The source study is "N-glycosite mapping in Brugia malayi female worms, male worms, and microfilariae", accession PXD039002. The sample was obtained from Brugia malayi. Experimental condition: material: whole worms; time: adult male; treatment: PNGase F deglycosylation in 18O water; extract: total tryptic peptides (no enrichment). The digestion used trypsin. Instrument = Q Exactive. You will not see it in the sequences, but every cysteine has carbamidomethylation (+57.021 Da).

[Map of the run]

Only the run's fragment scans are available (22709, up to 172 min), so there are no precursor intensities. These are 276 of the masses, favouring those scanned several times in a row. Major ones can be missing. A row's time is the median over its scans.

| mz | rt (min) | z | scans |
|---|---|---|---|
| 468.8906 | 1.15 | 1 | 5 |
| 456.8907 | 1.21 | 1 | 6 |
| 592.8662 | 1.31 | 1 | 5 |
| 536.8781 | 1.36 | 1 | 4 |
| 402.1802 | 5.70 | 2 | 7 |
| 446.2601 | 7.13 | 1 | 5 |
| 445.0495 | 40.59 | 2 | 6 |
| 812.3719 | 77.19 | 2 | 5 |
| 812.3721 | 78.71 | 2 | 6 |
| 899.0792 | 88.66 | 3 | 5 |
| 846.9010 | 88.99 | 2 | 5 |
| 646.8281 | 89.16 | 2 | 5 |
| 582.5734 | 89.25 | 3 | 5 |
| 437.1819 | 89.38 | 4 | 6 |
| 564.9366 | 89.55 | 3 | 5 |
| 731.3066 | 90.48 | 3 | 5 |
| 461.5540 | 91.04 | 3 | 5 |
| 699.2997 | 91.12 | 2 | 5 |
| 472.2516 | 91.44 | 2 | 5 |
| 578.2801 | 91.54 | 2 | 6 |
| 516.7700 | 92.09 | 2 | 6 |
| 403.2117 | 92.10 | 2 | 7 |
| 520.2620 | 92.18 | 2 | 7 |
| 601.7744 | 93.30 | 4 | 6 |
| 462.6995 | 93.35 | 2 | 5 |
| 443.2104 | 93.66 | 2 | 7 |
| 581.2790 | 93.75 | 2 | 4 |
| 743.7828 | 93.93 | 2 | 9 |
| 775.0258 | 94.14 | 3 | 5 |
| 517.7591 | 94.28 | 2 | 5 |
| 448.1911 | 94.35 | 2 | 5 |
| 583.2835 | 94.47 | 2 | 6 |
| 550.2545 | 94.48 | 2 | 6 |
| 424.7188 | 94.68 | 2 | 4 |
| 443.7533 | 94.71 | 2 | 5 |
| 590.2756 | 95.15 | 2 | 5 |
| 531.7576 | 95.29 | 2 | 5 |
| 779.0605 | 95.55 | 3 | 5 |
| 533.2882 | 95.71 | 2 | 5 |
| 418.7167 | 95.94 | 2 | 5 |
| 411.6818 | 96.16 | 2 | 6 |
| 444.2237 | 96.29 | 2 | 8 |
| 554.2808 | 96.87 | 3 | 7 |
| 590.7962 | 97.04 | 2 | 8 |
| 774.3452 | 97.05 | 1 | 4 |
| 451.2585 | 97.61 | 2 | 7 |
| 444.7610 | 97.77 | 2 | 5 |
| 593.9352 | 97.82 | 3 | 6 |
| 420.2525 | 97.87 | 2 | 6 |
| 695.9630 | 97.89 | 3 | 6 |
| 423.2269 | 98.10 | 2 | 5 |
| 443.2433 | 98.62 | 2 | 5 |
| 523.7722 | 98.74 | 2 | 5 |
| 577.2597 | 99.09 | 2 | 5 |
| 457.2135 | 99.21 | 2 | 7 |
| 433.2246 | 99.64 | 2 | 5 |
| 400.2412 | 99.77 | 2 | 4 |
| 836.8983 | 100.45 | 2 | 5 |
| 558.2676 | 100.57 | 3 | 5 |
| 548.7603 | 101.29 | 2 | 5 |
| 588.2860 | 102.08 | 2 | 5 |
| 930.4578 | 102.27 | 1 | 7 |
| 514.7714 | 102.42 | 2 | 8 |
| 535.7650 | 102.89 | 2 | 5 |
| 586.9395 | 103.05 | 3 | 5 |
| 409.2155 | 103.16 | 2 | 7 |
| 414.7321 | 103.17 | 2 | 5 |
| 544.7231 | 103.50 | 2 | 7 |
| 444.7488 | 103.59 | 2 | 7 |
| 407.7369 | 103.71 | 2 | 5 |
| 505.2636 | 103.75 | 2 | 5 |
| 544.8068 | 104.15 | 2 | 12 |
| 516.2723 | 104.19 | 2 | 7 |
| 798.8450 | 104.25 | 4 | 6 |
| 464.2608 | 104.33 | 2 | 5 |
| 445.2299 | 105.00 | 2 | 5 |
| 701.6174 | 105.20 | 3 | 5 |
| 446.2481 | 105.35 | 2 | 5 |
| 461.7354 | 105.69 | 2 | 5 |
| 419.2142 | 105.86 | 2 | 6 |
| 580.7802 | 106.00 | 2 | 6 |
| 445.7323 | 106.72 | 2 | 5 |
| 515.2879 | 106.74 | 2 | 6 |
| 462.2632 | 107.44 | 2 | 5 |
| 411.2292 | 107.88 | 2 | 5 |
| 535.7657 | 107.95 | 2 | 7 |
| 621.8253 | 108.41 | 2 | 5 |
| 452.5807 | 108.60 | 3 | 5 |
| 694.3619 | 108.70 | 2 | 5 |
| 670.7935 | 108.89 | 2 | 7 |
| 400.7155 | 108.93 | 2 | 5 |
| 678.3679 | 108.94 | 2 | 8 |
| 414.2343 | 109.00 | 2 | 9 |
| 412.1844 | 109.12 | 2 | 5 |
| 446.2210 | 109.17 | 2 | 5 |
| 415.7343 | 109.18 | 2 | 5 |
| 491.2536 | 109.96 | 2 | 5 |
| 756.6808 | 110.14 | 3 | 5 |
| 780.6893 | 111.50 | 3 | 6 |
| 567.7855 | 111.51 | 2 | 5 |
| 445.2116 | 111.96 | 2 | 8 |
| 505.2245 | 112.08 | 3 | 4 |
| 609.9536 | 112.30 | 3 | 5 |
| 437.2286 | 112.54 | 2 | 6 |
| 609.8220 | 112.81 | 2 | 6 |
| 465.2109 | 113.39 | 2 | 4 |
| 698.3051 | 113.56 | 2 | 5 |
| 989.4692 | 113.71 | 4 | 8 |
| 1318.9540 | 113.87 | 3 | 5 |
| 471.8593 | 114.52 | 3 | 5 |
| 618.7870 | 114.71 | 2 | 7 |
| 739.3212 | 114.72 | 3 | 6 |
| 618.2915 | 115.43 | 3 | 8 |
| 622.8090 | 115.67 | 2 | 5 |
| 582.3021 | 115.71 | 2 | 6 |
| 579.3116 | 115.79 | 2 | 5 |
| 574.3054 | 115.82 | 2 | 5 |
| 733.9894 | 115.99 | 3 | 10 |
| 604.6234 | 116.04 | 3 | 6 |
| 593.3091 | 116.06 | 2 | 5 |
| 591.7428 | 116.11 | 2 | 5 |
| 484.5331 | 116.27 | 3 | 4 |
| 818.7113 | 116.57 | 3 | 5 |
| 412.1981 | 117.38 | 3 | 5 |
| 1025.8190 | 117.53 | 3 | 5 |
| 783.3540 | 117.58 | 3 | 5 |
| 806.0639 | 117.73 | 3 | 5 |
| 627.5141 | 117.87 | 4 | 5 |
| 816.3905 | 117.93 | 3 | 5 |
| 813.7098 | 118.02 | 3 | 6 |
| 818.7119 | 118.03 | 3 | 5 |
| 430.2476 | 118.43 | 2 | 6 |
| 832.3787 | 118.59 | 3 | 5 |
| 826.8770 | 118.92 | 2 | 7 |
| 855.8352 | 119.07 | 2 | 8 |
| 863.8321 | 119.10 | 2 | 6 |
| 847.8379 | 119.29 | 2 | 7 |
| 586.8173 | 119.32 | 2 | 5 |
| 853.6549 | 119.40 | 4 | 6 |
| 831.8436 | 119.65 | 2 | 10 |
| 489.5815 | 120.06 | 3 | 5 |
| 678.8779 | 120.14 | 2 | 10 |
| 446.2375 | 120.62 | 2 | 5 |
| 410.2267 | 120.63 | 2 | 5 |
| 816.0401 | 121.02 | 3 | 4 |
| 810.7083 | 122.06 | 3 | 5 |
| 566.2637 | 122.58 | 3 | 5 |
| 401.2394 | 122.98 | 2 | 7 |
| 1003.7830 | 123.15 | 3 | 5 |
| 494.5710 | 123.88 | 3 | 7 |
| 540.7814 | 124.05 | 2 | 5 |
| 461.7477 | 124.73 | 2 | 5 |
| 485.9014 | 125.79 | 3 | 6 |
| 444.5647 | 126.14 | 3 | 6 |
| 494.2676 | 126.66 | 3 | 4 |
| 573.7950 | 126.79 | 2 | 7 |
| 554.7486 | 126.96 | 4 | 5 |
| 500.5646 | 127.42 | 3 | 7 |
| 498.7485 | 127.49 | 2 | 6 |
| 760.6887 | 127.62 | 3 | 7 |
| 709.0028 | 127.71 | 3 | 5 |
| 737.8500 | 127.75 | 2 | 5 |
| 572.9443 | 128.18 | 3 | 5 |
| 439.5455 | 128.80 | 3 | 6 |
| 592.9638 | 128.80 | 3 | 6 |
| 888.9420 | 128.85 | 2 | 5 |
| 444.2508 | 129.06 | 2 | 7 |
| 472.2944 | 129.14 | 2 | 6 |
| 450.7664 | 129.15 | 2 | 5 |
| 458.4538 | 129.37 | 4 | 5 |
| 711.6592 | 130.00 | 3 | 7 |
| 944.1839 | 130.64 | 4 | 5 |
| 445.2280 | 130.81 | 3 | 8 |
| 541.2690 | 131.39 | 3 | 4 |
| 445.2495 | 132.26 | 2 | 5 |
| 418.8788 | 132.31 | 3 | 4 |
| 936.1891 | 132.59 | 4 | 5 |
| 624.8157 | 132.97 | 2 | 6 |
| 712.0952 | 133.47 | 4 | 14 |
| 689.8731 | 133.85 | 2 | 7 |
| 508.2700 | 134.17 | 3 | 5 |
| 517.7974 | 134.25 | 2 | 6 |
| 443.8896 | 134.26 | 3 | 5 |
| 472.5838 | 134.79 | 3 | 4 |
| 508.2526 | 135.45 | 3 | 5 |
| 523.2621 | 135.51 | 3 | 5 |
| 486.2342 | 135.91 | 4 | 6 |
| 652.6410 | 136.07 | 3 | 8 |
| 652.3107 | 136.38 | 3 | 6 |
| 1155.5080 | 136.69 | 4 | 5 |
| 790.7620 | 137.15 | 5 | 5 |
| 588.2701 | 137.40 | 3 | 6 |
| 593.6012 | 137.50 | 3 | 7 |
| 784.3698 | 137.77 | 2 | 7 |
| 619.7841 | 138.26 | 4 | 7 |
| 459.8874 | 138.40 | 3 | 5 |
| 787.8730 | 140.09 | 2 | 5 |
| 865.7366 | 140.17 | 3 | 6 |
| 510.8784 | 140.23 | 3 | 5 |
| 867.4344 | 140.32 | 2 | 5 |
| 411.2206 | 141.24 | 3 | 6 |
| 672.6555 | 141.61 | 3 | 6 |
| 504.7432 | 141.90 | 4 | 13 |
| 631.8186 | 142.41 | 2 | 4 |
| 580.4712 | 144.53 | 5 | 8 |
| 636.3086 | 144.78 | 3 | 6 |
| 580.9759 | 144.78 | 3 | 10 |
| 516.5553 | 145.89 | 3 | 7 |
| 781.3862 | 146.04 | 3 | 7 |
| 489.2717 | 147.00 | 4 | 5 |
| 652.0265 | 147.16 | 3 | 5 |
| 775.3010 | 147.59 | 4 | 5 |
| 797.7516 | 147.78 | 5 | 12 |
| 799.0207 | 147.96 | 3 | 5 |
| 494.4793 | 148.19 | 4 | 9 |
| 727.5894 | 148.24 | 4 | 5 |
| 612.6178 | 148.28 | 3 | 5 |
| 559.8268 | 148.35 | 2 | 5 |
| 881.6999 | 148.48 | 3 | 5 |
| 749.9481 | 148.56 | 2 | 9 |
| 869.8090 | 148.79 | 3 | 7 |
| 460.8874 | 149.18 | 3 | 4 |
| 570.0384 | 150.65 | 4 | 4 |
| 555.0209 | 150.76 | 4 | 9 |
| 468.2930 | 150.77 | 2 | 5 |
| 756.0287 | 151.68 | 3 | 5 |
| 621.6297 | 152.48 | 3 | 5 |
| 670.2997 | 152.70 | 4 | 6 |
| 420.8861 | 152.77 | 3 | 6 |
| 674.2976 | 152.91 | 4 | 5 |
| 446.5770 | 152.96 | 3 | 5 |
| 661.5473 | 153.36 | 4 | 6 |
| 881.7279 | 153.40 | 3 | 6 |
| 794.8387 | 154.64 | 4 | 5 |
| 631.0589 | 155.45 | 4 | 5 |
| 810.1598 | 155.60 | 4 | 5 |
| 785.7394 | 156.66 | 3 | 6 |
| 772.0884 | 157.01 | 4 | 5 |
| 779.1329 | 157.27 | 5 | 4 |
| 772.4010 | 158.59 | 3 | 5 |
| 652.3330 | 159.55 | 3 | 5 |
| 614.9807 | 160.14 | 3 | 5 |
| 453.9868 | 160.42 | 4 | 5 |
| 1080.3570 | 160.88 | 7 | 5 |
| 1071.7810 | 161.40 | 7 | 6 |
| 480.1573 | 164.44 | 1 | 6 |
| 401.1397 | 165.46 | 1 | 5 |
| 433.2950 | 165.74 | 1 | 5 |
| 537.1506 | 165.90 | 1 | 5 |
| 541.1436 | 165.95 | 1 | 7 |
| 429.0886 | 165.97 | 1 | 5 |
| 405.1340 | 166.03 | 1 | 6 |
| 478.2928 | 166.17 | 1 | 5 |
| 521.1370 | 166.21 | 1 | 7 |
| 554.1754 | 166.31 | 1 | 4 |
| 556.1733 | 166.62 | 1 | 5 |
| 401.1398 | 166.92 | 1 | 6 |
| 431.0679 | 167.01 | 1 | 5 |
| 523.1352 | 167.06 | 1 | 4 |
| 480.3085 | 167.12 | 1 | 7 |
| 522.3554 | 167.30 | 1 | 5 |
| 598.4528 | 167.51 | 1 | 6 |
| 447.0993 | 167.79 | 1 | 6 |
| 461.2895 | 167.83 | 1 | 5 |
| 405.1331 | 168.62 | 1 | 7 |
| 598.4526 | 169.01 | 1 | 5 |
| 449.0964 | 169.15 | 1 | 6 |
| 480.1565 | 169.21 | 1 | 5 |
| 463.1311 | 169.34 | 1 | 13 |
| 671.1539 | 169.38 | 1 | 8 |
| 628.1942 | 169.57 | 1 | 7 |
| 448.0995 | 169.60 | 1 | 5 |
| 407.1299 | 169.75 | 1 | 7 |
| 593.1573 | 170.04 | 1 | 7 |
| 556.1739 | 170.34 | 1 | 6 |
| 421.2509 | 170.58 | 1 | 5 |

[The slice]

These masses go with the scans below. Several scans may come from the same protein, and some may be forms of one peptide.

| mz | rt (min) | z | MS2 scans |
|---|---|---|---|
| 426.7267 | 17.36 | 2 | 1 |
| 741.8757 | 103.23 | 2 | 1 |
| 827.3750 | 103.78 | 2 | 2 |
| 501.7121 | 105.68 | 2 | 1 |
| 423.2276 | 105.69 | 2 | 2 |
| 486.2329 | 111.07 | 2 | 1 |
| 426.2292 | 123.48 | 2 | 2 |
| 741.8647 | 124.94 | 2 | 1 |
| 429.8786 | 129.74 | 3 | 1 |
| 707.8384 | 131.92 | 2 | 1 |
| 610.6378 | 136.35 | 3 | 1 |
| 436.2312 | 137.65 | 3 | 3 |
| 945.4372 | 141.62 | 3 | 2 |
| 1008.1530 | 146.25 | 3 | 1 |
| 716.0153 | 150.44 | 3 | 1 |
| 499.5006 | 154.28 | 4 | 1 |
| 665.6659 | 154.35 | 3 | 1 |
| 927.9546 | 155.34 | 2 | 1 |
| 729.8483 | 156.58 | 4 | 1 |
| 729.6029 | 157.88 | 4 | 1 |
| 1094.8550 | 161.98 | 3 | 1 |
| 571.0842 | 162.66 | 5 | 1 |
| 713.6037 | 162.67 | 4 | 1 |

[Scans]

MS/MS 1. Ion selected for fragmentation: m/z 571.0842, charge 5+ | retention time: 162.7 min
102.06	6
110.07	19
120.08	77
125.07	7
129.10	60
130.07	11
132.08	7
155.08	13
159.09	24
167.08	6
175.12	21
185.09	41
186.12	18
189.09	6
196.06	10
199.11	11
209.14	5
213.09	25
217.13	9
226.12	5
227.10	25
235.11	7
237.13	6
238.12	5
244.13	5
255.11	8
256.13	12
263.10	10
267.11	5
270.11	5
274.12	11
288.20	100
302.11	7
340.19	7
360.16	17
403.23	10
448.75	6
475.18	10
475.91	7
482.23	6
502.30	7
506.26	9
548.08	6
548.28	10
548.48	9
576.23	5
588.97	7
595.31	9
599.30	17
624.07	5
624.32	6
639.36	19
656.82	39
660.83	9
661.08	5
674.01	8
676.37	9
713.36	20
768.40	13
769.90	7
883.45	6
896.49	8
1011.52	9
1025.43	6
Peak labels:
175.12 → y1
288.20 → y2
403.23 → y3
502.30 → y4
639.36 → y5
768.40 → y6
896.49 → y7
448.75 → y7(2+)
1011.52 → y8
506.26 → y8(2+)
599.30 → y9(2+)
656.82 → y10(2+)
713.36 → y11(2+)
475.91 → y11(3+)
769.90 → y12(2+)
588.97 → y14(3+)
674.01 → y17(3+)
548.08 → y24(5+)
213.09 → b2
360.16 → b3
475.18 → b4
576.23 → b5
185.09 → a2
155.08 → int. PG
186.12 → int. GK
199.11 → int. TP
209.14 → int. HV-28
227.10 → int. PE
235.11 → int. FD-28
237.13 → int. HV
238.12 → int. PGT-18
244.13 → int. DK
256.13 → int. PGT
263.10 → int. FD
267.11 → int. EH
274.12 → int. DW-28
302.11 → int. DW
340.19 → int. PEI
482.23 → int. PGTPE
595.31 → int. PGTPEI
102.06 → immonium E
110.07 → immonium H
120.08 → immonium F
159.09 → immonium W
548.28 → y24(5+) iso1
548.48 → y24(5+) iso2
Top candidate: DPFDTAGKPGTPEIIDWDKEHVDLR [0.99]
Source protein: non-specific serine/threonine protein kinase (bma-unc-22, A0A0K0JSP5)

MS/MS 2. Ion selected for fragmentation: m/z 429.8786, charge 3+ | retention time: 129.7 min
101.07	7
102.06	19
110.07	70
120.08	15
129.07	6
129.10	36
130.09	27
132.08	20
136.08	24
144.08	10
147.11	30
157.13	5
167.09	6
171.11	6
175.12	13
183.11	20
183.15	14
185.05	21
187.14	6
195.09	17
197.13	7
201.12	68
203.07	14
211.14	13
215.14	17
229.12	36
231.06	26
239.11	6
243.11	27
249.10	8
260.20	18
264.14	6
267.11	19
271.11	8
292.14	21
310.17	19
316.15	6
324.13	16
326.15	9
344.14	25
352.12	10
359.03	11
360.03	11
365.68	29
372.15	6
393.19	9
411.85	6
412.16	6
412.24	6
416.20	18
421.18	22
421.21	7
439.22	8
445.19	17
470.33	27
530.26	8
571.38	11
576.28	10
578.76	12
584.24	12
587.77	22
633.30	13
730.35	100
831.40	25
Peak labels:
147.11 → y1
310.17 → y2
439.22 → y3
576.28 → y4
633.30 → y5
730.35 → y6
365.68 → y6(2+)
831.40 → y7
416.20 → y7(2+)
530.26 → y9(2+)
587.77 → y10(2+)
229.12 → b2
344.14 → b3
129.10 → y1-18
130.09 → y1-17
421.21 → y3-18
578.76 → y10-18(2+)
201.12 → a2
316.15 → a3
167.09 → int. GH-28
187.14 → int. LT-28
195.09 → int. GH
197.13 → int. LT-18
203.07 → int. DD-28
215.14 → int. LT
231.06 → int. DD
239.11 → int. HE-28
249.10 → int. HE-18
267.11 → int. HE
292.14 → int. PGH
324.13 → int. GHE
393.19 → int. TPGH
421.18 → int. PGHE
445.19 → int. DDLT
584.24 → int. PGHEY
102.06 → immonium E
110.07 → immonium H
136.08 → immonium Y
Top candidate: IDDLTPGHEYK [0.99]
Source protein: non-specific serine/threonine protein kinase (bma-unc-22, A0A0K0JSP5)

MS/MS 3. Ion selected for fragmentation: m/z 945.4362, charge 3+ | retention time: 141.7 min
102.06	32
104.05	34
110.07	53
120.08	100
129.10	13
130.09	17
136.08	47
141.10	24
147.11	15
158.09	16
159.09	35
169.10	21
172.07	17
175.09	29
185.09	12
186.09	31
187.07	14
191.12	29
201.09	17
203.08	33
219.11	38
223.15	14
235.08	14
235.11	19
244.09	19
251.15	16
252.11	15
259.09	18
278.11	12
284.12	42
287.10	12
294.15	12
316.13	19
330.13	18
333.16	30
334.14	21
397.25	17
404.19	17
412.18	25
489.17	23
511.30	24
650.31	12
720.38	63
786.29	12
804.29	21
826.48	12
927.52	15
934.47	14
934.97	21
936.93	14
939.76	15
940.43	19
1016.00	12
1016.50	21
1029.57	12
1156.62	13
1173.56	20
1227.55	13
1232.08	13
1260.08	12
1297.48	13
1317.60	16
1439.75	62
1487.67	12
Peak labels:
147.11 → y1
397.25 → y3
511.30 → y4
826.48 → y7
927.52 → y8
1156.62 → y10
1439.75 → y13
720.38 → y13(2+)
934.47 → y17(2+)
1016.00 → y18(2+)
1173.56 → y20(2+)
203.08 → b2
489.17 → b5
804.29 → b7
129.10 → y1-18
130.09 → y1-17
786.29 → b7-18
175.09 → a2
939.76 → precursor-17(3+)
141.10 → int. PA-28
158.09 → int. AN-28
169.10 → int. PA
172.07 → int. NG
186.09 → int. AN
187.07 → int. AD
201.09 → int. AE
223.15 → int. HL-28
235.11 → int. YA
244.09 → int. DQ
251.15 → int. HL
252.11 → int. NH
259.09 → int. EE
284.12 → int. PAD
287.10 → int. NGD
316.13 → int. WE
330.13 → int. AEE
412.18 → int. PADQ
102.06 → immonium E
104.05 → immonium M
110.07 → immonium H
136.08 → immonium Y
159.09 → immonium W
934.97 → y17(2+) iso1
1016.50 → y18(2+) iso1
Top candidate: MANGDWEYAEEVPADQTTTTINHLK [0.90]
Source protein: non-specific serine/threonine protein kinase (bma-unc-22, A0A0K0JSP5)

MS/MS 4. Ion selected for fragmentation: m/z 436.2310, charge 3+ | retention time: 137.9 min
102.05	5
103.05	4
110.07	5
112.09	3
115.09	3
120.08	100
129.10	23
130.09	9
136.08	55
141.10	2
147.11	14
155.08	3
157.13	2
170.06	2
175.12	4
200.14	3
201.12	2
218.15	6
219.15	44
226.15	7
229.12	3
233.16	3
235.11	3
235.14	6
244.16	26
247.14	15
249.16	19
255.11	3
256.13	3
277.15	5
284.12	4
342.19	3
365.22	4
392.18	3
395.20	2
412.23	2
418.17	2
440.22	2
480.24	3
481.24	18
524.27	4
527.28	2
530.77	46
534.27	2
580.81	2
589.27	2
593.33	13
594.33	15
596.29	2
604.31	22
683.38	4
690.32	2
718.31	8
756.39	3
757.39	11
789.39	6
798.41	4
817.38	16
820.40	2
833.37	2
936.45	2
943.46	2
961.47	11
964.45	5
Peak labels:
147.11 → y1
244.16 → y2
527.28 → y5
683.38 → y6
342.19 → y6(2+)
798.41 → y7
961.47 → y8
481.24 → y8(2+)
530.77 → y9(2+)
604.31 → y10(2+)
247.14 → b2
129.10 → y1-18
130.09 → y1-17
226.15 → y2-18
943.46 → y8-18
219.15 → a2
155.08 → int. PG
284.12 → int. PGE
440.22 → int. RPGE
534.27 → int. VYDR
102.05 → immonium E
112.09 → immonium R-17
120.08 → immonium F
136.08 → immonium Y
Top candidate: VFVYDRPGEPK [0.99]
Source protein: non-specific serine/threonine protein kinase (bma-unc-22, A0A0K0JSP5)
Apparently also in the isolation window: LYLDFAK (2+), giving y2 218.15, b2 277.15, y3 365.22, y4 480.24, y5 593.33, y6 756.39

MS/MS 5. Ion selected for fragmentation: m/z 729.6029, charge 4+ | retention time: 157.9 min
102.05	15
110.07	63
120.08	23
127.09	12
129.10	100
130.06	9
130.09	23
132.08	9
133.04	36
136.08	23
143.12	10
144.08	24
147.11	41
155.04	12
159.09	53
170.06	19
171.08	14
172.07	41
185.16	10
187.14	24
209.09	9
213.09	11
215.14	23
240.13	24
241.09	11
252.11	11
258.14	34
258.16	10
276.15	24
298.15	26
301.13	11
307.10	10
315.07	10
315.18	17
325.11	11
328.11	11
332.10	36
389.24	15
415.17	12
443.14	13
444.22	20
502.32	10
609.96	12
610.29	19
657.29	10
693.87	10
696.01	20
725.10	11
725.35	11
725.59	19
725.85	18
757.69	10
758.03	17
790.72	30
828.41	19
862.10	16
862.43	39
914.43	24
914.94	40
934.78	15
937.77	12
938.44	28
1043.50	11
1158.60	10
Peak labels:
147.11 → y1
276.15 → y2
389.24 → y3
502.32 → y4
1158.60 → y9
914.43 → y16(2+)
609.96 → y16(3+)
757.69 → y19(3+)
790.72 → y20(3+)
828.41 → y21(3+)
862.10 → y22(3+)
172.07 → b2
332.10 → b3
129.10 → y1-18
130.09 → y1-17
258.14 → y2-18
130.06 → y2-17(2+)
155.04 → b2-17
315.07 → b3-17
144.08 → a2
725.10 → precursor-18(4+)
725.35 → precursor-17(4+)
187.14 → int. TL-28
213.09 → int. PD
215.14 → int. TL
252.11 → int. NH
301.13 → int. HY
315.18 → int. WK
328.11 → int. PDD
415.17 → int. NHY
443.14 → int. PDDD
444.22 → int. WKE
102.05 → immonium E
110.07 → immonium H
133.04 → immonium C(cam)
136.08 → immonium Y
159.09 → immonium W
610.29 → y16(3+) iso1
725.59 → precursor-17(4+) iso1
725.85 → precursor-17(4+) iso2
758.03 → y19(3+) iso1
862.43 → y22(3+) iso1
Top candidate: NGCTLVWKEPDDDGGIEINHYIIEK [0.90]
Source protein: non-specific serine/threonine protein kinase (bma-unc-22, A0A0K0JSP5)

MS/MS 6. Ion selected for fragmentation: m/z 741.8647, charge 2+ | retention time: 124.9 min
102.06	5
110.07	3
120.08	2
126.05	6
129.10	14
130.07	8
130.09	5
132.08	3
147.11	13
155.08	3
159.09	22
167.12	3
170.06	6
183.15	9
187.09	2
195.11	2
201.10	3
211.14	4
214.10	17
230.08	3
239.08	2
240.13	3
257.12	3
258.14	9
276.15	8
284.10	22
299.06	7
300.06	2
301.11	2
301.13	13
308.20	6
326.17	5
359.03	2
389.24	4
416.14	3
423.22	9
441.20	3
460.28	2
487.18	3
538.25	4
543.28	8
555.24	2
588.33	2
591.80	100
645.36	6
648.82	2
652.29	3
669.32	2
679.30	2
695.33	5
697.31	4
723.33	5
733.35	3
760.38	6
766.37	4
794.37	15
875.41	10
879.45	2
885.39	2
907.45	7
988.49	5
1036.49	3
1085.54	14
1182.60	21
Peak labels:
147.11 → y1
276.15 → y2
389.24 → y3
460.28 → y4
588.33 → y6
645.36 → y7
760.38 → y8
875.41 → y9
988.49 → y10
1085.54 → y11
543.28 → y11(2+)
1182.60 → y12
591.80 → y12(2+)
648.82 → y13(2+)
301.13 → b2
129.10 → y1-18
130.09 → y1-17
258.14 → y2-18
284.10 → b2-17
733.35 → precursor-17(2+)
167.12 → int. PP-28
183.15 → int. PL-28
195.11 → int. PP
211.14 → int. PL
230.08 → int. DGG
257.12 → int. GGAA
301.11 → int. DGGA
308.20 → int. PPL
326.17 → int. PLD
423.22 → int. PPLD
441.20 → int. PLDD
538.25 → int. PPLDD
555.24 → int. PLDDGG
102.06 → immonium E
159.09 → immonium W
Top candidate: WNPPLDDGGAAIEK [0.99]
Source protein: non-specific serine/threonine protein kinase (bma-unc-22, A0A0K0JSP5)

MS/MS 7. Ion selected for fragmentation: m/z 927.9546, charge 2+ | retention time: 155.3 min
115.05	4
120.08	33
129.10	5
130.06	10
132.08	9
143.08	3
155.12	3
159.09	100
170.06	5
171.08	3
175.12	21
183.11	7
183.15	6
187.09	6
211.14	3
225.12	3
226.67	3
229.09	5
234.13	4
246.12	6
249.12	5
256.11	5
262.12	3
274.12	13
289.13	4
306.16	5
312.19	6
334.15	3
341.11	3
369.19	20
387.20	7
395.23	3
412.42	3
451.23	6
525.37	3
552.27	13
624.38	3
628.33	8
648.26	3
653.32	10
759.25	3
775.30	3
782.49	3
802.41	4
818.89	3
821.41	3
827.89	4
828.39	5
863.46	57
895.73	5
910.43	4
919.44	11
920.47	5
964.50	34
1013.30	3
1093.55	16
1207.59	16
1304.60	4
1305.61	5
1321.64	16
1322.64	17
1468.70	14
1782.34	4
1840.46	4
Peak labels:
175.12 → y1
451.23 → y3
552.27 → y4
653.32 → y5
863.46 → y7
964.50 → y8
1093.55 → y9
1207.59 → y10
1321.64 → y11
1468.70 → y12
827.89 → y13(2+)
387.20 → b3
1304.60 → y11-17
818.89 → y13-18(2+)
183.11 → b2-18
369.19 → b3-18
919.44 → precursor-17(2+)
183.15 → int. PL-28
211.14 → int. PL
229.09 → int. NN
246.12 → int. SW-28
249.12 → int. TF
256.11 → int. SW-18
262.12 → int. FN
274.12 → int. SW
306.16 → int. WF-28
312.19 → int. TPL
334.15 → int. WF
120.08 → immonium F
159.09 → immonium W
828.39 → y13(2+) iso1
1305.61 → y11-17 iso1
1322.64 → y11 iso1
Top candidate: ISWFNNETPLTTFER [0.99]
Source protein: non-specific serine/threonine protein kinase (bma-unc-22, A0A0K0JSP5)

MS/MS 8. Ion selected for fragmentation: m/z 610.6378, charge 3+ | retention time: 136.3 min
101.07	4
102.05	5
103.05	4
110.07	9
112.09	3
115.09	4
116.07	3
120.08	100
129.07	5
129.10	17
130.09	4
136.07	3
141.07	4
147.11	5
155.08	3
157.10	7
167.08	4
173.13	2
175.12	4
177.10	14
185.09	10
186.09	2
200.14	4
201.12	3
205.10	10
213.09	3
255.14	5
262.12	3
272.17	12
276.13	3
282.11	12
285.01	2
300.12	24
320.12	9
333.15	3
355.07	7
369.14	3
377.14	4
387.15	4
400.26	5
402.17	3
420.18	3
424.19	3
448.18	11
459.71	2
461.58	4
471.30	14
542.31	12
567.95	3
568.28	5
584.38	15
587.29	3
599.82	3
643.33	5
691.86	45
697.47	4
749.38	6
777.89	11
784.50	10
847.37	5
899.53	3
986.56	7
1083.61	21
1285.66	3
Peak labels:
175.12 → y1
272.17 → y2
400.26 → y3
471.30 → y4
584.38 → y5
697.47 → y6
784.50 → y7
899.53 → y8
986.56 → y9
1083.61 → y10
542.31 → y10(2+)
599.82 → y11(2+)
1285.66 → y12
643.33 → y12(2+)
691.86 → y13(2+)
749.38 → y14(2+)
777.89 → y15(2+)
567.95 → y16(3+)
129.07 → b2
276.13 → b3
333.15 → b4
448.18 → b5
255.14 → y2-17
101.07 → a2
420.18 → a5
157.10 → int. PS-28
167.08 → int. PS-18
173.13 → int. SI-28
177.10 → int. GF-28
185.09 → int. PS
200.14 → int. AK
201.12 → int. SI
205.10 → int. GF
213.09 → int. DP
262.12 → int. GFG
282.11 → int. DPS-18
300.12 → int. DPS
320.12 → int. FGD
377.14 → int. GFGD
387.15 → int. SDPS
112.09 → immonium R-17
120.08 → immonium F
568.28 → y16(3+) iso1
Top candidate: AGFGDPSDPSDSIIAKPR [0.99]
Source protein: non-specific serine/threonine protein kinase (bma-unc-22, A0A0K0JSP5)

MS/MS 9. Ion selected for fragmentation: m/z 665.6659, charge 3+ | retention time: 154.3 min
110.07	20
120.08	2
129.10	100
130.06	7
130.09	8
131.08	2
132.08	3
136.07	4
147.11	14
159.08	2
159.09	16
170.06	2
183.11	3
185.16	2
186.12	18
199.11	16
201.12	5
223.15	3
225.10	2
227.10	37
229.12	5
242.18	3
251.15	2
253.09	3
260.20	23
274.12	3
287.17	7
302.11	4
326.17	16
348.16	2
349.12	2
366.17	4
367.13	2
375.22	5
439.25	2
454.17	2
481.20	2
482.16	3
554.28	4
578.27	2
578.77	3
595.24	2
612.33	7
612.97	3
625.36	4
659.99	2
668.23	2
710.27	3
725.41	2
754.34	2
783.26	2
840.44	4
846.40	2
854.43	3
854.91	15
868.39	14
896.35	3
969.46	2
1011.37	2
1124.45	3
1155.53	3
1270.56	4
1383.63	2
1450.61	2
Peak labels:
147.11 → y1
260.20 → y2
375.22 → y3
625.36 → y5
854.43 → y7
969.46 → y8
1155.53 → y9
578.27 → y9(2+)
1270.56 → y10
1383.63 → y11
854.91 → y14(2+)
612.97 → y15(3+)
159.08 → b2
287.17 → b3
612.33 → b6
725.41 → b7
840.44 → b8
754.34 → b13(2+)
868.39 → b15(2+)
129.10 → y1-18
130.09 → y1-17
242.18 → y2-18
846.40 → y14-17(2+)
131.08 → a2
659.99 → precursor-17(3+)
326.17 → int. PEV
366.17 → int. DHI
367.13 → int. NDH
439.25 → int. PEVI
481.20 → int. DHID
482.16 → int. DNDH
554.28 → int. PEVID
110.07 → immonium H
159.09 → immonium W
578.77 → y9(2+) iso1
Top candidate: TGKPEVIDWDNDHIDLK [0.99]
Source protein: non-specific serine/threonine protein kinase (bma-unc-22, A0A0K0JSP5)

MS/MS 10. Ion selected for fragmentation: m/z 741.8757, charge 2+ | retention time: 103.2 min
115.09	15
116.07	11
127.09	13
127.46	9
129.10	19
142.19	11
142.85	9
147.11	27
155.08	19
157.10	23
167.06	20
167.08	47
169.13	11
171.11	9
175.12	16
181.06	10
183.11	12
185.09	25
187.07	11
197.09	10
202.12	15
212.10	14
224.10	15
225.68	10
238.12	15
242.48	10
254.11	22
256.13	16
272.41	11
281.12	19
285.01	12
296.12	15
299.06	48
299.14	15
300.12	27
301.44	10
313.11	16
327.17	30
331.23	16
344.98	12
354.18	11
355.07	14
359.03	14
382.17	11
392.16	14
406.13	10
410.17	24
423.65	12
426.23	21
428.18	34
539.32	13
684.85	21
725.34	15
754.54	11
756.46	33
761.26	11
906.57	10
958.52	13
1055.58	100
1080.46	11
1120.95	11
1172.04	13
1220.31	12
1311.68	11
Peak labels:
147.11 → y1
331.23 → y3
756.46 → y8
958.52 → y10
1055.58 → y11
684.85 → y14(2+)
212.10 → b3
299.14 → b4
428.18 → b5
129.10 → y1-18
281.12 → b4-18
410.17 → b5-18
238.12 → int. PSA-18
256.13 → int. PSA
300.12 → int. PSD
327.17 → int. PSAA
426.23 → int. PSAAV
539.32 → int. PSAAVI
Top candidate: GGPSEPSDPSAAVIAK [0.99]
Source protein: non-specific serine/threonine protein kinase (bma-unc-22, A0A0K0JSP5)

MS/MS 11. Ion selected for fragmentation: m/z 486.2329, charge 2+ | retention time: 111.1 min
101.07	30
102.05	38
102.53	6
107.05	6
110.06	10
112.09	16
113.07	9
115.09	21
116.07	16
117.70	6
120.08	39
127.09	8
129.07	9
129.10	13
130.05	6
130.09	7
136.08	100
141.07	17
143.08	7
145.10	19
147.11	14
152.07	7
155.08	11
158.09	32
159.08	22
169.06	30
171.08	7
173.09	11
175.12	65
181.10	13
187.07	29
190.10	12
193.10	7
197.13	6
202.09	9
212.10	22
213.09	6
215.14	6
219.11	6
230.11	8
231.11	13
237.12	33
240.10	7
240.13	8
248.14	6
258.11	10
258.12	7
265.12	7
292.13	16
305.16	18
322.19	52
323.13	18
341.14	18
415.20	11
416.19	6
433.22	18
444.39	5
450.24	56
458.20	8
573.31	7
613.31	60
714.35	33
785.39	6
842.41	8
Peak labels:
175.12 → y1
322.19 → y2
450.24 → y3
613.31 → y4
714.35 → y5
785.39 → y6
842.41 → y7
187.07 → b2
258.11 → b3
158.09 → y1-17
305.16 → y2-17
433.22 → y3-17
169.06 → b2-18
240.10 → b3-18
341.14 → b4-18
102.05 → a1
159.08 → a2
230.11 → a3
129.07 → int. GA
145.10 → int. AT-28
155.08 → int. AT-18
173.09 → int. AT
237.12 → int. TY-28
265.12 → int. TY
292.13 → int. YQ
101.07 → immonium Q
112.09 → immonium R-17
120.08 → immonium F
136.08 → immonium Y
Top candidate: EGATYQFR [0.99]
Source protein: non-specific serine/threonine protein kinase (bma-unc-22, A0A0K0JSP5)

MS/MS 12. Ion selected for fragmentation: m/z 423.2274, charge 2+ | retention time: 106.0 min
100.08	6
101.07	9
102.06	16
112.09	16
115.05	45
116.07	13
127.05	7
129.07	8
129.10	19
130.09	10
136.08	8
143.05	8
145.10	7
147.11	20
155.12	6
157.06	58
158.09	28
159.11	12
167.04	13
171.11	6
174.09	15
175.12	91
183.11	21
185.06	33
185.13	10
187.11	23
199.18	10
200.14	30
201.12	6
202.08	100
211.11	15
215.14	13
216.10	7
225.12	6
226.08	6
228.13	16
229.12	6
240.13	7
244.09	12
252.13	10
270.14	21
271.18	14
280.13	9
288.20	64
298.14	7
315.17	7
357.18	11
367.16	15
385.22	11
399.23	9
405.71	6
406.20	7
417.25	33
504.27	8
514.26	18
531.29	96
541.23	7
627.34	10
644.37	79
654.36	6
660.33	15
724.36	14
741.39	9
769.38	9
Peak labels:
175.12 → y1
288.20 → y2
417.25 → y3
531.29 → y4
644.37 → y5
202.08 → b2
315.17 → b3
158.09 → y1-17
271.18 → y2-17
399.23 → y3-18
514.26 → y4-17
627.34 → y5-17
741.39 → y6-17
185.06 → b2-17
298.14 → b3-17
541.23 → b5-17
174.09 → a2
200.14 → int. NL-28
216.10 → int. NE-28
226.08 → int. NE-18
228.13 → int. NL
244.09 → int. NE
357.18 → int. LNE
102.06 → immonium E
112.09 → immonium R-17
Top candidate: SNLNEIR [0.90]
Source protein: non-specific serine/threonine protein kinase (bma-unc-22, A0A0K0JSP5)

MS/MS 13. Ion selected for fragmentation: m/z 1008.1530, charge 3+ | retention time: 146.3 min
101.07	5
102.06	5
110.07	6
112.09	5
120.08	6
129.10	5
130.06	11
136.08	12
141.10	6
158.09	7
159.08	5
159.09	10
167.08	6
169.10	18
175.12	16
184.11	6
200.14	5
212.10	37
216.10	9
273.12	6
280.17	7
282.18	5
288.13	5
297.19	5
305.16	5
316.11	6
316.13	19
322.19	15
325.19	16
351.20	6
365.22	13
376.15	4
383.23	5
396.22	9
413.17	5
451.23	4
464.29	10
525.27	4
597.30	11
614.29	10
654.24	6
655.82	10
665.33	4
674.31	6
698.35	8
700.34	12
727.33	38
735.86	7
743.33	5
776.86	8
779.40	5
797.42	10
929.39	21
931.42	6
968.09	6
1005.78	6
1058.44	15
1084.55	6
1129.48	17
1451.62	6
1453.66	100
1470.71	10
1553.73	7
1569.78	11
Peak labels:
175.12 → y1
322.19 → y2
451.23 → y3
614.29 → y4
743.33 → y5
929.39 → y7
1058.44 → y8
1129.48 → y9
1453.66 → y12
727.33 → y12(2+)
776.86 → y13(2+)
316.13 → b2
597.30 → b5
698.35 → b6
797.42 → b7
1470.71 → b15
1569.78 → b16
158.09 → y1-17
305.16 → y2-17
779.40 → b7-18
288.13 → a2
141.10 → int. PA-28
169.10 → int. PA
184.11 → int. PN-28
212.10 → int. PN
273.12 → int. SGQ
282.18 → int. PAL
316.11 → int. EGE
325.19 → int. PNL
383.23 → int. PALT
396.22 → int. PNLA
525.27 → int. PNLAE
101.07 → immonium Q
102.06 → immonium E
112.09 → immonium R-17
120.08 → immonium F
136.08 → immonium Y
159.09 → immonium W
Top candidate: WEPALTVSGQSTAAAVPNLAEGEEYEFR [0.99]
Source protein: non-specific serine/threonine protein kinase (bma-unc-22, A0A0K0JSP5)

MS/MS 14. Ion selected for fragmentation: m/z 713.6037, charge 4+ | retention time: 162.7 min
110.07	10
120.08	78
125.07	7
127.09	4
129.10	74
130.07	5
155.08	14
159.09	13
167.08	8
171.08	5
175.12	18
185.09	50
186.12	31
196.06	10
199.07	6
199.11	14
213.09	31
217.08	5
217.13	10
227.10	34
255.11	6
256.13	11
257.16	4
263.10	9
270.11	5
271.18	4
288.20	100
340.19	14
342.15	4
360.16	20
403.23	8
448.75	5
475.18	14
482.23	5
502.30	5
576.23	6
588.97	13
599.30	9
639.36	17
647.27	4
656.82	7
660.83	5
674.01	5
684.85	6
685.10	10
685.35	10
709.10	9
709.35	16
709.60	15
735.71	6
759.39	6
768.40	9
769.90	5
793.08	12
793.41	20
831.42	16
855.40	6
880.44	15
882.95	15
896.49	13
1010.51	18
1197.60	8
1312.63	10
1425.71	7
Same neutral mass as scan 1, in a different charge state and at about the same time. Recurring here: that scan's y6, y7, y7(2+), y9(2+), y10(2+), y12(2+), y14(3+) and y17(3+).
Peak labels:
175.12 → y1
288.20 → y2
403.23 → y3
502.30 → y4
639.36 → y5
768.40 → y6
896.49 → y7
448.75 → y7(2+)
1197.60 → y9
599.30 → y9(2+)
1312.63 → y10
656.82 → y10(2+)
1425.71 → y11
769.90 → y12(2+)
882.95 → y14(2+)
588.97 → y14(3+)
1010.51 → y17(2+)
674.01 → y17(3+)
735.71 → y19(3+)
759.39 → y20(3+)
793.08 → y21(3+)
831.42 → y22(3+)
880.44 → y23(3+)
684.85 → y24(4+)
213.09 → b2
360.16 → b3
475.18 → b4
576.23 → b5
647.27 → b6
855.40 → b23(3+)
271.18 → y2-17
342.15 → b3-18
185.09 → a2
709.10 → precursor-18(4+)
709.35 → precursor-17(4+)
127.09 → int. PG-28
155.08 → int. PG
186.12 → int. GK
199.07 → int. DT-18
199.11 → int. TP
217.08 → int. DT
227.10 → int. PE
256.13 → int. PGT
257.16 → int. AGK
263.10 → int. FD
340.19 → int. PEI
482.23 → int. PGTPE
110.07 → immonium H
120.08 → immonium F
159.09 → immonium W
685.10 → y24(4+) iso1
685.35 → y24(4+) iso2
709.60 → precursor-17(4+) iso1
793.41 → y21(3+) iso1
Top candidate: DPFDTAGKPGTPEIIDWDKEHVDLR [0.99]
Source protein: non-specific serine/threonine protein kinase (bma-unc-22, A0A0K0JSP5)

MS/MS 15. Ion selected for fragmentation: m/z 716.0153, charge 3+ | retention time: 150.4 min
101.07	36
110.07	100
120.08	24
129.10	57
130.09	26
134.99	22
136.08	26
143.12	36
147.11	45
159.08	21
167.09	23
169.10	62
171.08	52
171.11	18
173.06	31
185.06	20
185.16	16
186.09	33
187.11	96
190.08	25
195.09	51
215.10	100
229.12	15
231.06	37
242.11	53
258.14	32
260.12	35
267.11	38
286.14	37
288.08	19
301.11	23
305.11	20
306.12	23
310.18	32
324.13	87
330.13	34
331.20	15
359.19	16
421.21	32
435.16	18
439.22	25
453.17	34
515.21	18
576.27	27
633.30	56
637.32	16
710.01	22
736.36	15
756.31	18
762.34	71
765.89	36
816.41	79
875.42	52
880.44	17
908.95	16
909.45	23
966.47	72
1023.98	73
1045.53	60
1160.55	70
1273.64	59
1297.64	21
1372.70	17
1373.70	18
Peak labels:
147.11 → y1
310.18 → y2
439.22 → y3
576.27 → y4
633.30 → y5
762.34 → y6
875.42 → y7
1045.53 → y9
1160.55 → y10
1273.64 → y11
637.32 → y11(2+)
1372.70 → y12
765.89 → y14(2+)
816.41 → y15(2+)
880.44 → y16(2+)
908.95 → y17(2+)
966.47 → y18(2+)
1023.98 → y19(2+)
215.10 → b2
330.13 → b3
515.21 → b5
129.10 → y1-18
130.09 → y1-17
421.21 → y3-18
756.31 → b8-18
187.11 → a2
710.01 → precursor-18(3+)
143.12 → int. AV-28
159.08 → int. SA
167.09 → int. GH-28
171.11 → int. AV
173.06 → int. DG
186.09 → int. GQ
195.09 → int. GH
229.12 → int. ID
231.06 → int. DD
242.11 → int. TSA-18
258.14 → int. SAV
260.12 → int. TSA
267.11 → int. HE
286.14 → int. IDG
288.08 → int. DDG
301.11 → int. DGQ
306.12 → int. EGH-18
324.13 → int. EGH
359.19 → int. TSAV
453.17 → int. EGHE
101.07 → immonium Q
110.07 → immonium H
136.08 → immonium Y
909.45 → y17(2+) iso1
1373.70 → y12 iso1
Top candidate: VDDGQTSAVIDGLIEGHEYK [0.99]
Source protein: non-specific serine/threonine protein kinase (bma-unc-22, A0A0K0JSP5)

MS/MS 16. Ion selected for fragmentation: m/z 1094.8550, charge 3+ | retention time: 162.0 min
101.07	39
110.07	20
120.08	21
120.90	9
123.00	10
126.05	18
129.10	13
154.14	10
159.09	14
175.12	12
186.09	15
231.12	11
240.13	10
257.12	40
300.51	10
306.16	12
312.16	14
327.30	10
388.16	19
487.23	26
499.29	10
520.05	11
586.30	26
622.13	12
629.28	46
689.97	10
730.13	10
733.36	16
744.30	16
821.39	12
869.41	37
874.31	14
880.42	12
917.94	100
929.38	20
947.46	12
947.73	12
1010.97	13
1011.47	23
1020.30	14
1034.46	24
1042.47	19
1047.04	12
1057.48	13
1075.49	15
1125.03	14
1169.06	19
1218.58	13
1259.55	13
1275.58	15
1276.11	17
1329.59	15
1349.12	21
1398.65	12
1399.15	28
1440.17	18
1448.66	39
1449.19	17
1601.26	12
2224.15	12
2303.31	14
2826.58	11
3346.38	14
Peak labels:
175.12 → y1
306.16 → y2
629.28 → y5
744.30 → y6
929.38 → y8
1042.47 → y9
1329.59 → y11
869.41 → y15(2+)
917.94 → y16(2+)
1010.97 → y18(2+)
1075.49 → y19(2+)
1125.03 → y20(2+)
1275.58 → y23(2+)
1349.12 → y24(2+)
1398.65 → y25(2+)
257.12 → b3
388.16 → b4
487.23 → b5
586.30 → b6
733.36 → b7
947.46 → b9
1448.66 → b14
101.07 → a2
186.09 → int. GQ
231.12 → int. MV
110.07 → immonium H
120.08 → immonium F
159.09 → immonium W
1011.47 → y18(2+) iso1
1399.15 → y25(2+) iso1
Top candidate: AGQMVVFDVSVEGEPPPTITWINAN[Deamidated]GHEMR [0.99]
Source protein: non-specific serine/threonine protein kinase (bma-unc-22, A0A0K0JSP5)

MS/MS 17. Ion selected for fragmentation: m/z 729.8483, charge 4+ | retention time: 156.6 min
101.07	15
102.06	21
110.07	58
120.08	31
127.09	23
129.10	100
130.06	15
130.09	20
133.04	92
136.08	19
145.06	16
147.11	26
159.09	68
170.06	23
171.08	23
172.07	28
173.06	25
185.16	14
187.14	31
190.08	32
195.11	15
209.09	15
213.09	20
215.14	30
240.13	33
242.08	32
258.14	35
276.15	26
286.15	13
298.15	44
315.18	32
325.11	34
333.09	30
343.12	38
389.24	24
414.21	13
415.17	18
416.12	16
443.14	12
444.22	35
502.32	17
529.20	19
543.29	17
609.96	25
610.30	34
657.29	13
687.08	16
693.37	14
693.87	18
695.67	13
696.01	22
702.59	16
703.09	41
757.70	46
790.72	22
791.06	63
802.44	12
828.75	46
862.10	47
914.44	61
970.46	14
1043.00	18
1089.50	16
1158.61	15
Against scan 5, this peptide measures about 0.98 Da heavier. The peaks in common include that scan's y3, y4, y9, y16(2+), y16(3+), y19(3+), y20(3+) and y22(3+). Shifted by that mass: scan 5's b2 to 173.06, b3 to 333.09.
Peak labels:
147.11 → y1
276.15 → y2
389.24 → y3
502.32 → y4
802.44 → y6
1158.61 → y9
693.37 → y12(2+)
914.44 → y16(2+)
609.96 → y16(3+)
1043.00 → y18(2+)
695.67 → y18(3+)
757.70 → y19(3+)
790.72 → y20(3+)
862.10 → y22(3+)
173.06 → b2
333.09 → b3
1089.50 → b9
129.10 → y1-18
130.09 → y1-17
258.14 → y2-18
416.12 → b4-18
529.20 → b5-18
145.06 → a2
414.21 → int. HYI
415.17 → int. NHY
443.14 → int. PDDD
444.22 → int. WKE
543.29 → int. VWKE
102.06 → immonium E
110.07 → immonium H
133.04 → immonium C(cam)
136.08 → immonium Y
159.09 → immonium W
610.30 → y16(3+) iso1
693.87 → y12(2+) iso1
696.01 → y18(3+) iso1
Top candidate: N[Deamidated]GCTLVWKEPDDDGGIEINHYIIEK [0.98]
Source protein: non-specific serine/threonine protein kinase (bma-unc-22, A0A0K0JSP5)

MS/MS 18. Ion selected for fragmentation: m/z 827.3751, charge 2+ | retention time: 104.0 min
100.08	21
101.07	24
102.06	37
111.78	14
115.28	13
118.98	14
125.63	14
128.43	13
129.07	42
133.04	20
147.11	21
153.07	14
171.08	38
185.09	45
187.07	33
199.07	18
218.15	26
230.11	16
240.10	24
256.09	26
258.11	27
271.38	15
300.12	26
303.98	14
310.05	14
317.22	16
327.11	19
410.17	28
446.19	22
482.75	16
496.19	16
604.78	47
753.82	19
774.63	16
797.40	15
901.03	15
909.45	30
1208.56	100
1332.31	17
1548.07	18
Peak labels:
147.11 → y1
218.15 → y2
317.22 → y3
909.45 → y8
1208.56 → y11
604.78 → y11(2+)
129.07 → b2
258.11 → b3
446.19 → b5
240.10 → b3-18
101.07 → a2
230.11 → a3
185.09 → int. PS
187.07 → int. GE
300.12 → int. PSD
496.19 → int. SCTF
102.06 → immonium E
133.04 → immonium C(cam)
Top candidate: AGESTPSDPSCTFVAK [0.90]
Source protein: non-specific serine/threonine protein kinase (bma-unc-22, A0A0K0JSP5)

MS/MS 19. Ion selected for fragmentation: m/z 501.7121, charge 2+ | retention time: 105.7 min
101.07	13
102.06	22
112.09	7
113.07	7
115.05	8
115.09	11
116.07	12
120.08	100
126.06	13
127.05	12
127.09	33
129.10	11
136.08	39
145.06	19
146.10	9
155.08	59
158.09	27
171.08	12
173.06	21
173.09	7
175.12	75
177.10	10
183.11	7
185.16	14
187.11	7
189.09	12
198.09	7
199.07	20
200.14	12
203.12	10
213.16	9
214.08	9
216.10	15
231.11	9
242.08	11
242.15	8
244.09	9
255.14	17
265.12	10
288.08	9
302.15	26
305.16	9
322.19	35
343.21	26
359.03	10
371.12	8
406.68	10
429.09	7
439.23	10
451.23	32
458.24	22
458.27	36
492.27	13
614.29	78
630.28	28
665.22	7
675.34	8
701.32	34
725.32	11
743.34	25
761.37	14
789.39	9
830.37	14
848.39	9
Peak labels:
175.12 → y1
322.19 → y2
451.23 → y3
614.29 → y4
743.34 → y5
830.37 → y6
173.06 → b2
158.09 → y1-17
305.16 → y2-17
725.32 → y5-18
406.68 → y6-18(2+)
242.08 → b3-18
371.12 → b4-18
145.06 → a2
102.06 → immonium E
112.09 → immonium R-17
120.08 → immonium F
136.08 → immonium Y
Top candidate: DGSEYEFR [0.99]
Source protein: non-specific serine/threonine protein kinase (bma-unc-22, A0A0K0JSP5)

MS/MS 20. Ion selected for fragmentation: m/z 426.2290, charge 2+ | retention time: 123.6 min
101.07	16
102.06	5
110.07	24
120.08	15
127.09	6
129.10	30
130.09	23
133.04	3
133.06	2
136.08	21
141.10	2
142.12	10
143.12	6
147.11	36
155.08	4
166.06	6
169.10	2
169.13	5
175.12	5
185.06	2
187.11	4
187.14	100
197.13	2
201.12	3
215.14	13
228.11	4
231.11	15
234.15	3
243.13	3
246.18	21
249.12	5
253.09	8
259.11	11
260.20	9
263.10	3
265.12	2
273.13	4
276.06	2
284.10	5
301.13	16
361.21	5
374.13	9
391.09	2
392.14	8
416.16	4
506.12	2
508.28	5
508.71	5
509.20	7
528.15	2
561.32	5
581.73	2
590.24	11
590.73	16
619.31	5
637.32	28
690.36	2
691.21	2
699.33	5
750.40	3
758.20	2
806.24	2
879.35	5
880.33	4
Peak labels:
147.11 → y1
246.18 → y2
361.21 → y3
508.28 → y4
637.32 → y5
750.40 → y6
215.14 → b2
129.10 → y1-18
130.09 → y1-17
619.31 → y5-18
197.13 → b2-18
187.14 → a2
243.13 → int. IE
263.10 → int. FD
374.13 → int. EFD-18
392.14 → int. EFD
102.06 → immonium E
120.08 → immonium F
Top candidate: TIEFDVK [0.99]
Source protein: non-specific serine/threonine protein kinase (bma-unc-22, A0A0K0JSP5)

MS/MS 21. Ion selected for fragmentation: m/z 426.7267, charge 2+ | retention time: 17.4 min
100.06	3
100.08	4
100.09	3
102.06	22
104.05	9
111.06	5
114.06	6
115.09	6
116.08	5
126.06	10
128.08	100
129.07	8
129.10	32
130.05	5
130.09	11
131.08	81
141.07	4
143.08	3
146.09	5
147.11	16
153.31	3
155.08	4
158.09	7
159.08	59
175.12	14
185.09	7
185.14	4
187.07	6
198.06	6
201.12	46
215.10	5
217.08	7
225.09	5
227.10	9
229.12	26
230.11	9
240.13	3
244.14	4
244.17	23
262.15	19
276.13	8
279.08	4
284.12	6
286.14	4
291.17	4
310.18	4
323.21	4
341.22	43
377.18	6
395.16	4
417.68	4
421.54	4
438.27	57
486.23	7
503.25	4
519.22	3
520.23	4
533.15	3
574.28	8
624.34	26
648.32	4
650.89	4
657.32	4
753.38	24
Peak labels:
147.11 → y1
244.17 → y2
341.22 → y3
438.27 → y4
624.34 → y6
753.38 → y7
229.12 → b2
286.14 → b3
129.10 → y1-18
130.09 → y1-17
323.21 → y3-18
201.12 → a2
284.12 → int. GEP
102.06 → immonium E
Top candidate: VEGEPPPK [0.99]
Source protein: non-specific serine/threonine protein kinase (bma-unc-22, A0A0K0JSP5)

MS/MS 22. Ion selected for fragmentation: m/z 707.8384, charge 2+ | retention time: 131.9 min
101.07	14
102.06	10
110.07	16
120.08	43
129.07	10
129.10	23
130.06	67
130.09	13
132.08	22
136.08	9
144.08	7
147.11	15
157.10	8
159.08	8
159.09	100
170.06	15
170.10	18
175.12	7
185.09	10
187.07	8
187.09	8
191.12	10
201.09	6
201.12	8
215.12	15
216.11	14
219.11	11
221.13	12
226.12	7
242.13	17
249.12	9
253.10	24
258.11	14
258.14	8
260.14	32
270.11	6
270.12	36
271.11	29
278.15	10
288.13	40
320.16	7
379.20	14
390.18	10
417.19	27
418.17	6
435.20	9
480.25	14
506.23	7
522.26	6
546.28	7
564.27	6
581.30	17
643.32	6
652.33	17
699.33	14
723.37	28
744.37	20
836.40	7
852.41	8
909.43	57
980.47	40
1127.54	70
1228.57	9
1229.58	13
Peak labels:
147.11 → y1
278.15 → y2
379.20 → y3
480.25 → y4
581.30 → y5
652.33 → y6
723.37 → y7
852.41 → y8
909.43 → y9
980.47 → y10
1127.54 → y11
564.27 → y11(2+)
1228.57 → y12
288.13 → b2
435.20 → b3
506.23 → b4
129.10 → y1-18
130.09 → y1-17
270.12 → b2-18
417.19 → b3-18
260.14 → a2
699.33 → precursor-17(2+)
101.07 → int. AG-28
129.07 → int. AG
159.08 → int. GE-28
187.07 → int. GE
191.12 → int. FA-28
201.09 → int. EA
219.11 → int. FA
221.13 → int. TF-28
249.12 → int. TF
258.11 → int. AGE
320.16 → int. TFA
102.06 → immonium E
120.08 → immonium F
159.09 → immonium W
1229.58 → y12 iso1
Top candidate: WTFAGEAATTTMK [0.99]
Source protein: non-specific serine/threonine protein kinase (bma-unc-22, A0A0K0JSP5)

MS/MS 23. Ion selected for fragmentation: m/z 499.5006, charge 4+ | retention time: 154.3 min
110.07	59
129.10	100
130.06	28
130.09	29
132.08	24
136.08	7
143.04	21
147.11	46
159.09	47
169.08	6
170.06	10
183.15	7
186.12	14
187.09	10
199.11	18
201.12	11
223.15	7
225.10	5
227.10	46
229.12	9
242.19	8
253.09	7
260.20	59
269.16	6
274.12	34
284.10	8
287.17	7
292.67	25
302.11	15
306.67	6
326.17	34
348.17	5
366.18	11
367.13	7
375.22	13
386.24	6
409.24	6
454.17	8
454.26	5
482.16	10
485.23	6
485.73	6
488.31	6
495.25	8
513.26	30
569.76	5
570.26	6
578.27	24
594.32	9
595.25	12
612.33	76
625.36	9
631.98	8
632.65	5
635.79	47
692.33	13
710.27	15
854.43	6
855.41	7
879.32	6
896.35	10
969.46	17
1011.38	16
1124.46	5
The same neutral mass as scan 9, at another charge and at about the same time. The peaks in common include scan 9's b6, y1, y2, y3, y5, y7, y8 and y9(2+).
Peak labels:
147.11 → y1
260.20 → y2
375.22 → y3
488.31 → y4
625.36 → y5
854.43 → y7
969.46 → y8
485.23 → y8(2+)
578.27 → y9(2+)
635.79 → y10(2+)
692.33 → y11(2+)
631.98 → y16(3+)
287.17 → b3
513.26 → b5
612.33 → b6
306.67 → b6(2+)
129.10 → y1-18
130.09 → y1-17
242.19 → y2-18
569.76 → y9-17(2+)
269.16 → b3-18
594.32 → b6-18
186.12 → int. GK
199.11 → int. PE-28
201.12 → int. EV-28
225.10 → int. DH-28
227.10 → int. PE
229.12 → int. EV
253.09 → int. DH
274.12 → int. DW-28
302.11 → int. DW
326.17 → int. PEV
366.18 → int. DHI
367.13 → int. NDH
454.26 → int. KPEV
482.16 → int. DNDH
110.07 → immonium H
159.09 → immonium W
485.73 → y8(2+) iso1
570.26 → y9-17(2+) iso1
Top candidate: TGKPEVIDWDNDHIDLK [0.99]
Source protein: non-specific serine/threonine protein kinase (bma-unc-22, A0A0K0JSP5)

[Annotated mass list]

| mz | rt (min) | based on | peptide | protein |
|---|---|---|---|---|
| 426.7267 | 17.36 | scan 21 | VEGEPPPK | bma-unc-22 |
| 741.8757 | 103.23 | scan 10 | GGPSEPSDPSAAVIAK | bma-unc-22 |
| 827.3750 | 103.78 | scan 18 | AGESTPSDPSCTFVAK | bma-unc-22 |
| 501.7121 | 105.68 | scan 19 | DGSEYEFR | bma-unc-22 |
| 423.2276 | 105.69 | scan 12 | SNLNEIR | bma-unc-22 |
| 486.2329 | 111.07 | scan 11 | EGATYQFR | bma-unc-22 |
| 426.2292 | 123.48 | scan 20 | TIEFDVK | bma-unc-22 |
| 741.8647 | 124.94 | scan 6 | WNPPLDDGGAAIEK | bma-unc-22 |
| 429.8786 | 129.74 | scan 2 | IDDLTPGHEYK | bma-unc-22 |
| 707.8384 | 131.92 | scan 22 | WTFAGEAATTTMK | bma-unc-22 |
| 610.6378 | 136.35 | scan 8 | AGFGDPSDPSDSIIAKPR | bma-unc-22 |
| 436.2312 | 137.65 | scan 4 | VFVYDRPGEPK | bma-unc-22 |
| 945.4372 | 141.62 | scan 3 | MANGDWEYAEEVPADQTTTTINHLK | bma-unc-22 |
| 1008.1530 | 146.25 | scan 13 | WEPALTVSGQSTAAAVPNLAEGEEYEFR | bma-unc-22 |
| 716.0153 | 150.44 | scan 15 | VDDGQTSAVIDGLIEGHEYK | bma-unc-22 |
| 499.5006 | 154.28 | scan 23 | TGKPEVIDWDNDHIDLK | bma-unc-22 |
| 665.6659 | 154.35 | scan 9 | TGKPEVIDWDNDHIDLK | bma-unc-22 |
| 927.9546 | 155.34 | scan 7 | ISWFNNETPLTTFER | bma-unc-22 |
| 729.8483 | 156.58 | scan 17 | N[Deamidated]GCTLVWKEPDDDGGIEINHYIIEK | bma-unc-22 |
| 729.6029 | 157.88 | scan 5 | NGCTLVWKEPDDDGGIEINHYIIEK | bma-unc-22 |
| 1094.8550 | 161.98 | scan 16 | AGQMVVFDVSVEGEPPPTITWINAN[Deamidated]GHEMR | bma-unc-22 |
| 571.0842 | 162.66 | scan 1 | DPFDTAGKPGTPEIIDWDKEHVDLR | bma-unc-22 |
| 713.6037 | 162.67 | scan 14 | DPFDTAGKPGTPEIIDWDKEHVDLR | bma-unc-22 |

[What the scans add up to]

- Scans 1, 2, 3, 4, 5, 6, 7, 8, 9, 10, 11, 12, 13, 14, 15, 16, 17, 18, 19, 20, 21, 22 and 23: 20 peptides of non-specific serine/threonine protein kinase (bma-unc-22, A0A0K0JSP5). These scans cover residues 2519-2546, 2553-2568, 2588-2617, 2722-2741, 2774-2790, 2837-2844, 2851-2868, 2960-2970, 2981-3005, 3013-3036, 3061-3099, 3106-3138, 3145-3160, 3171-3177 and 3183-3212 of its 6796 residues.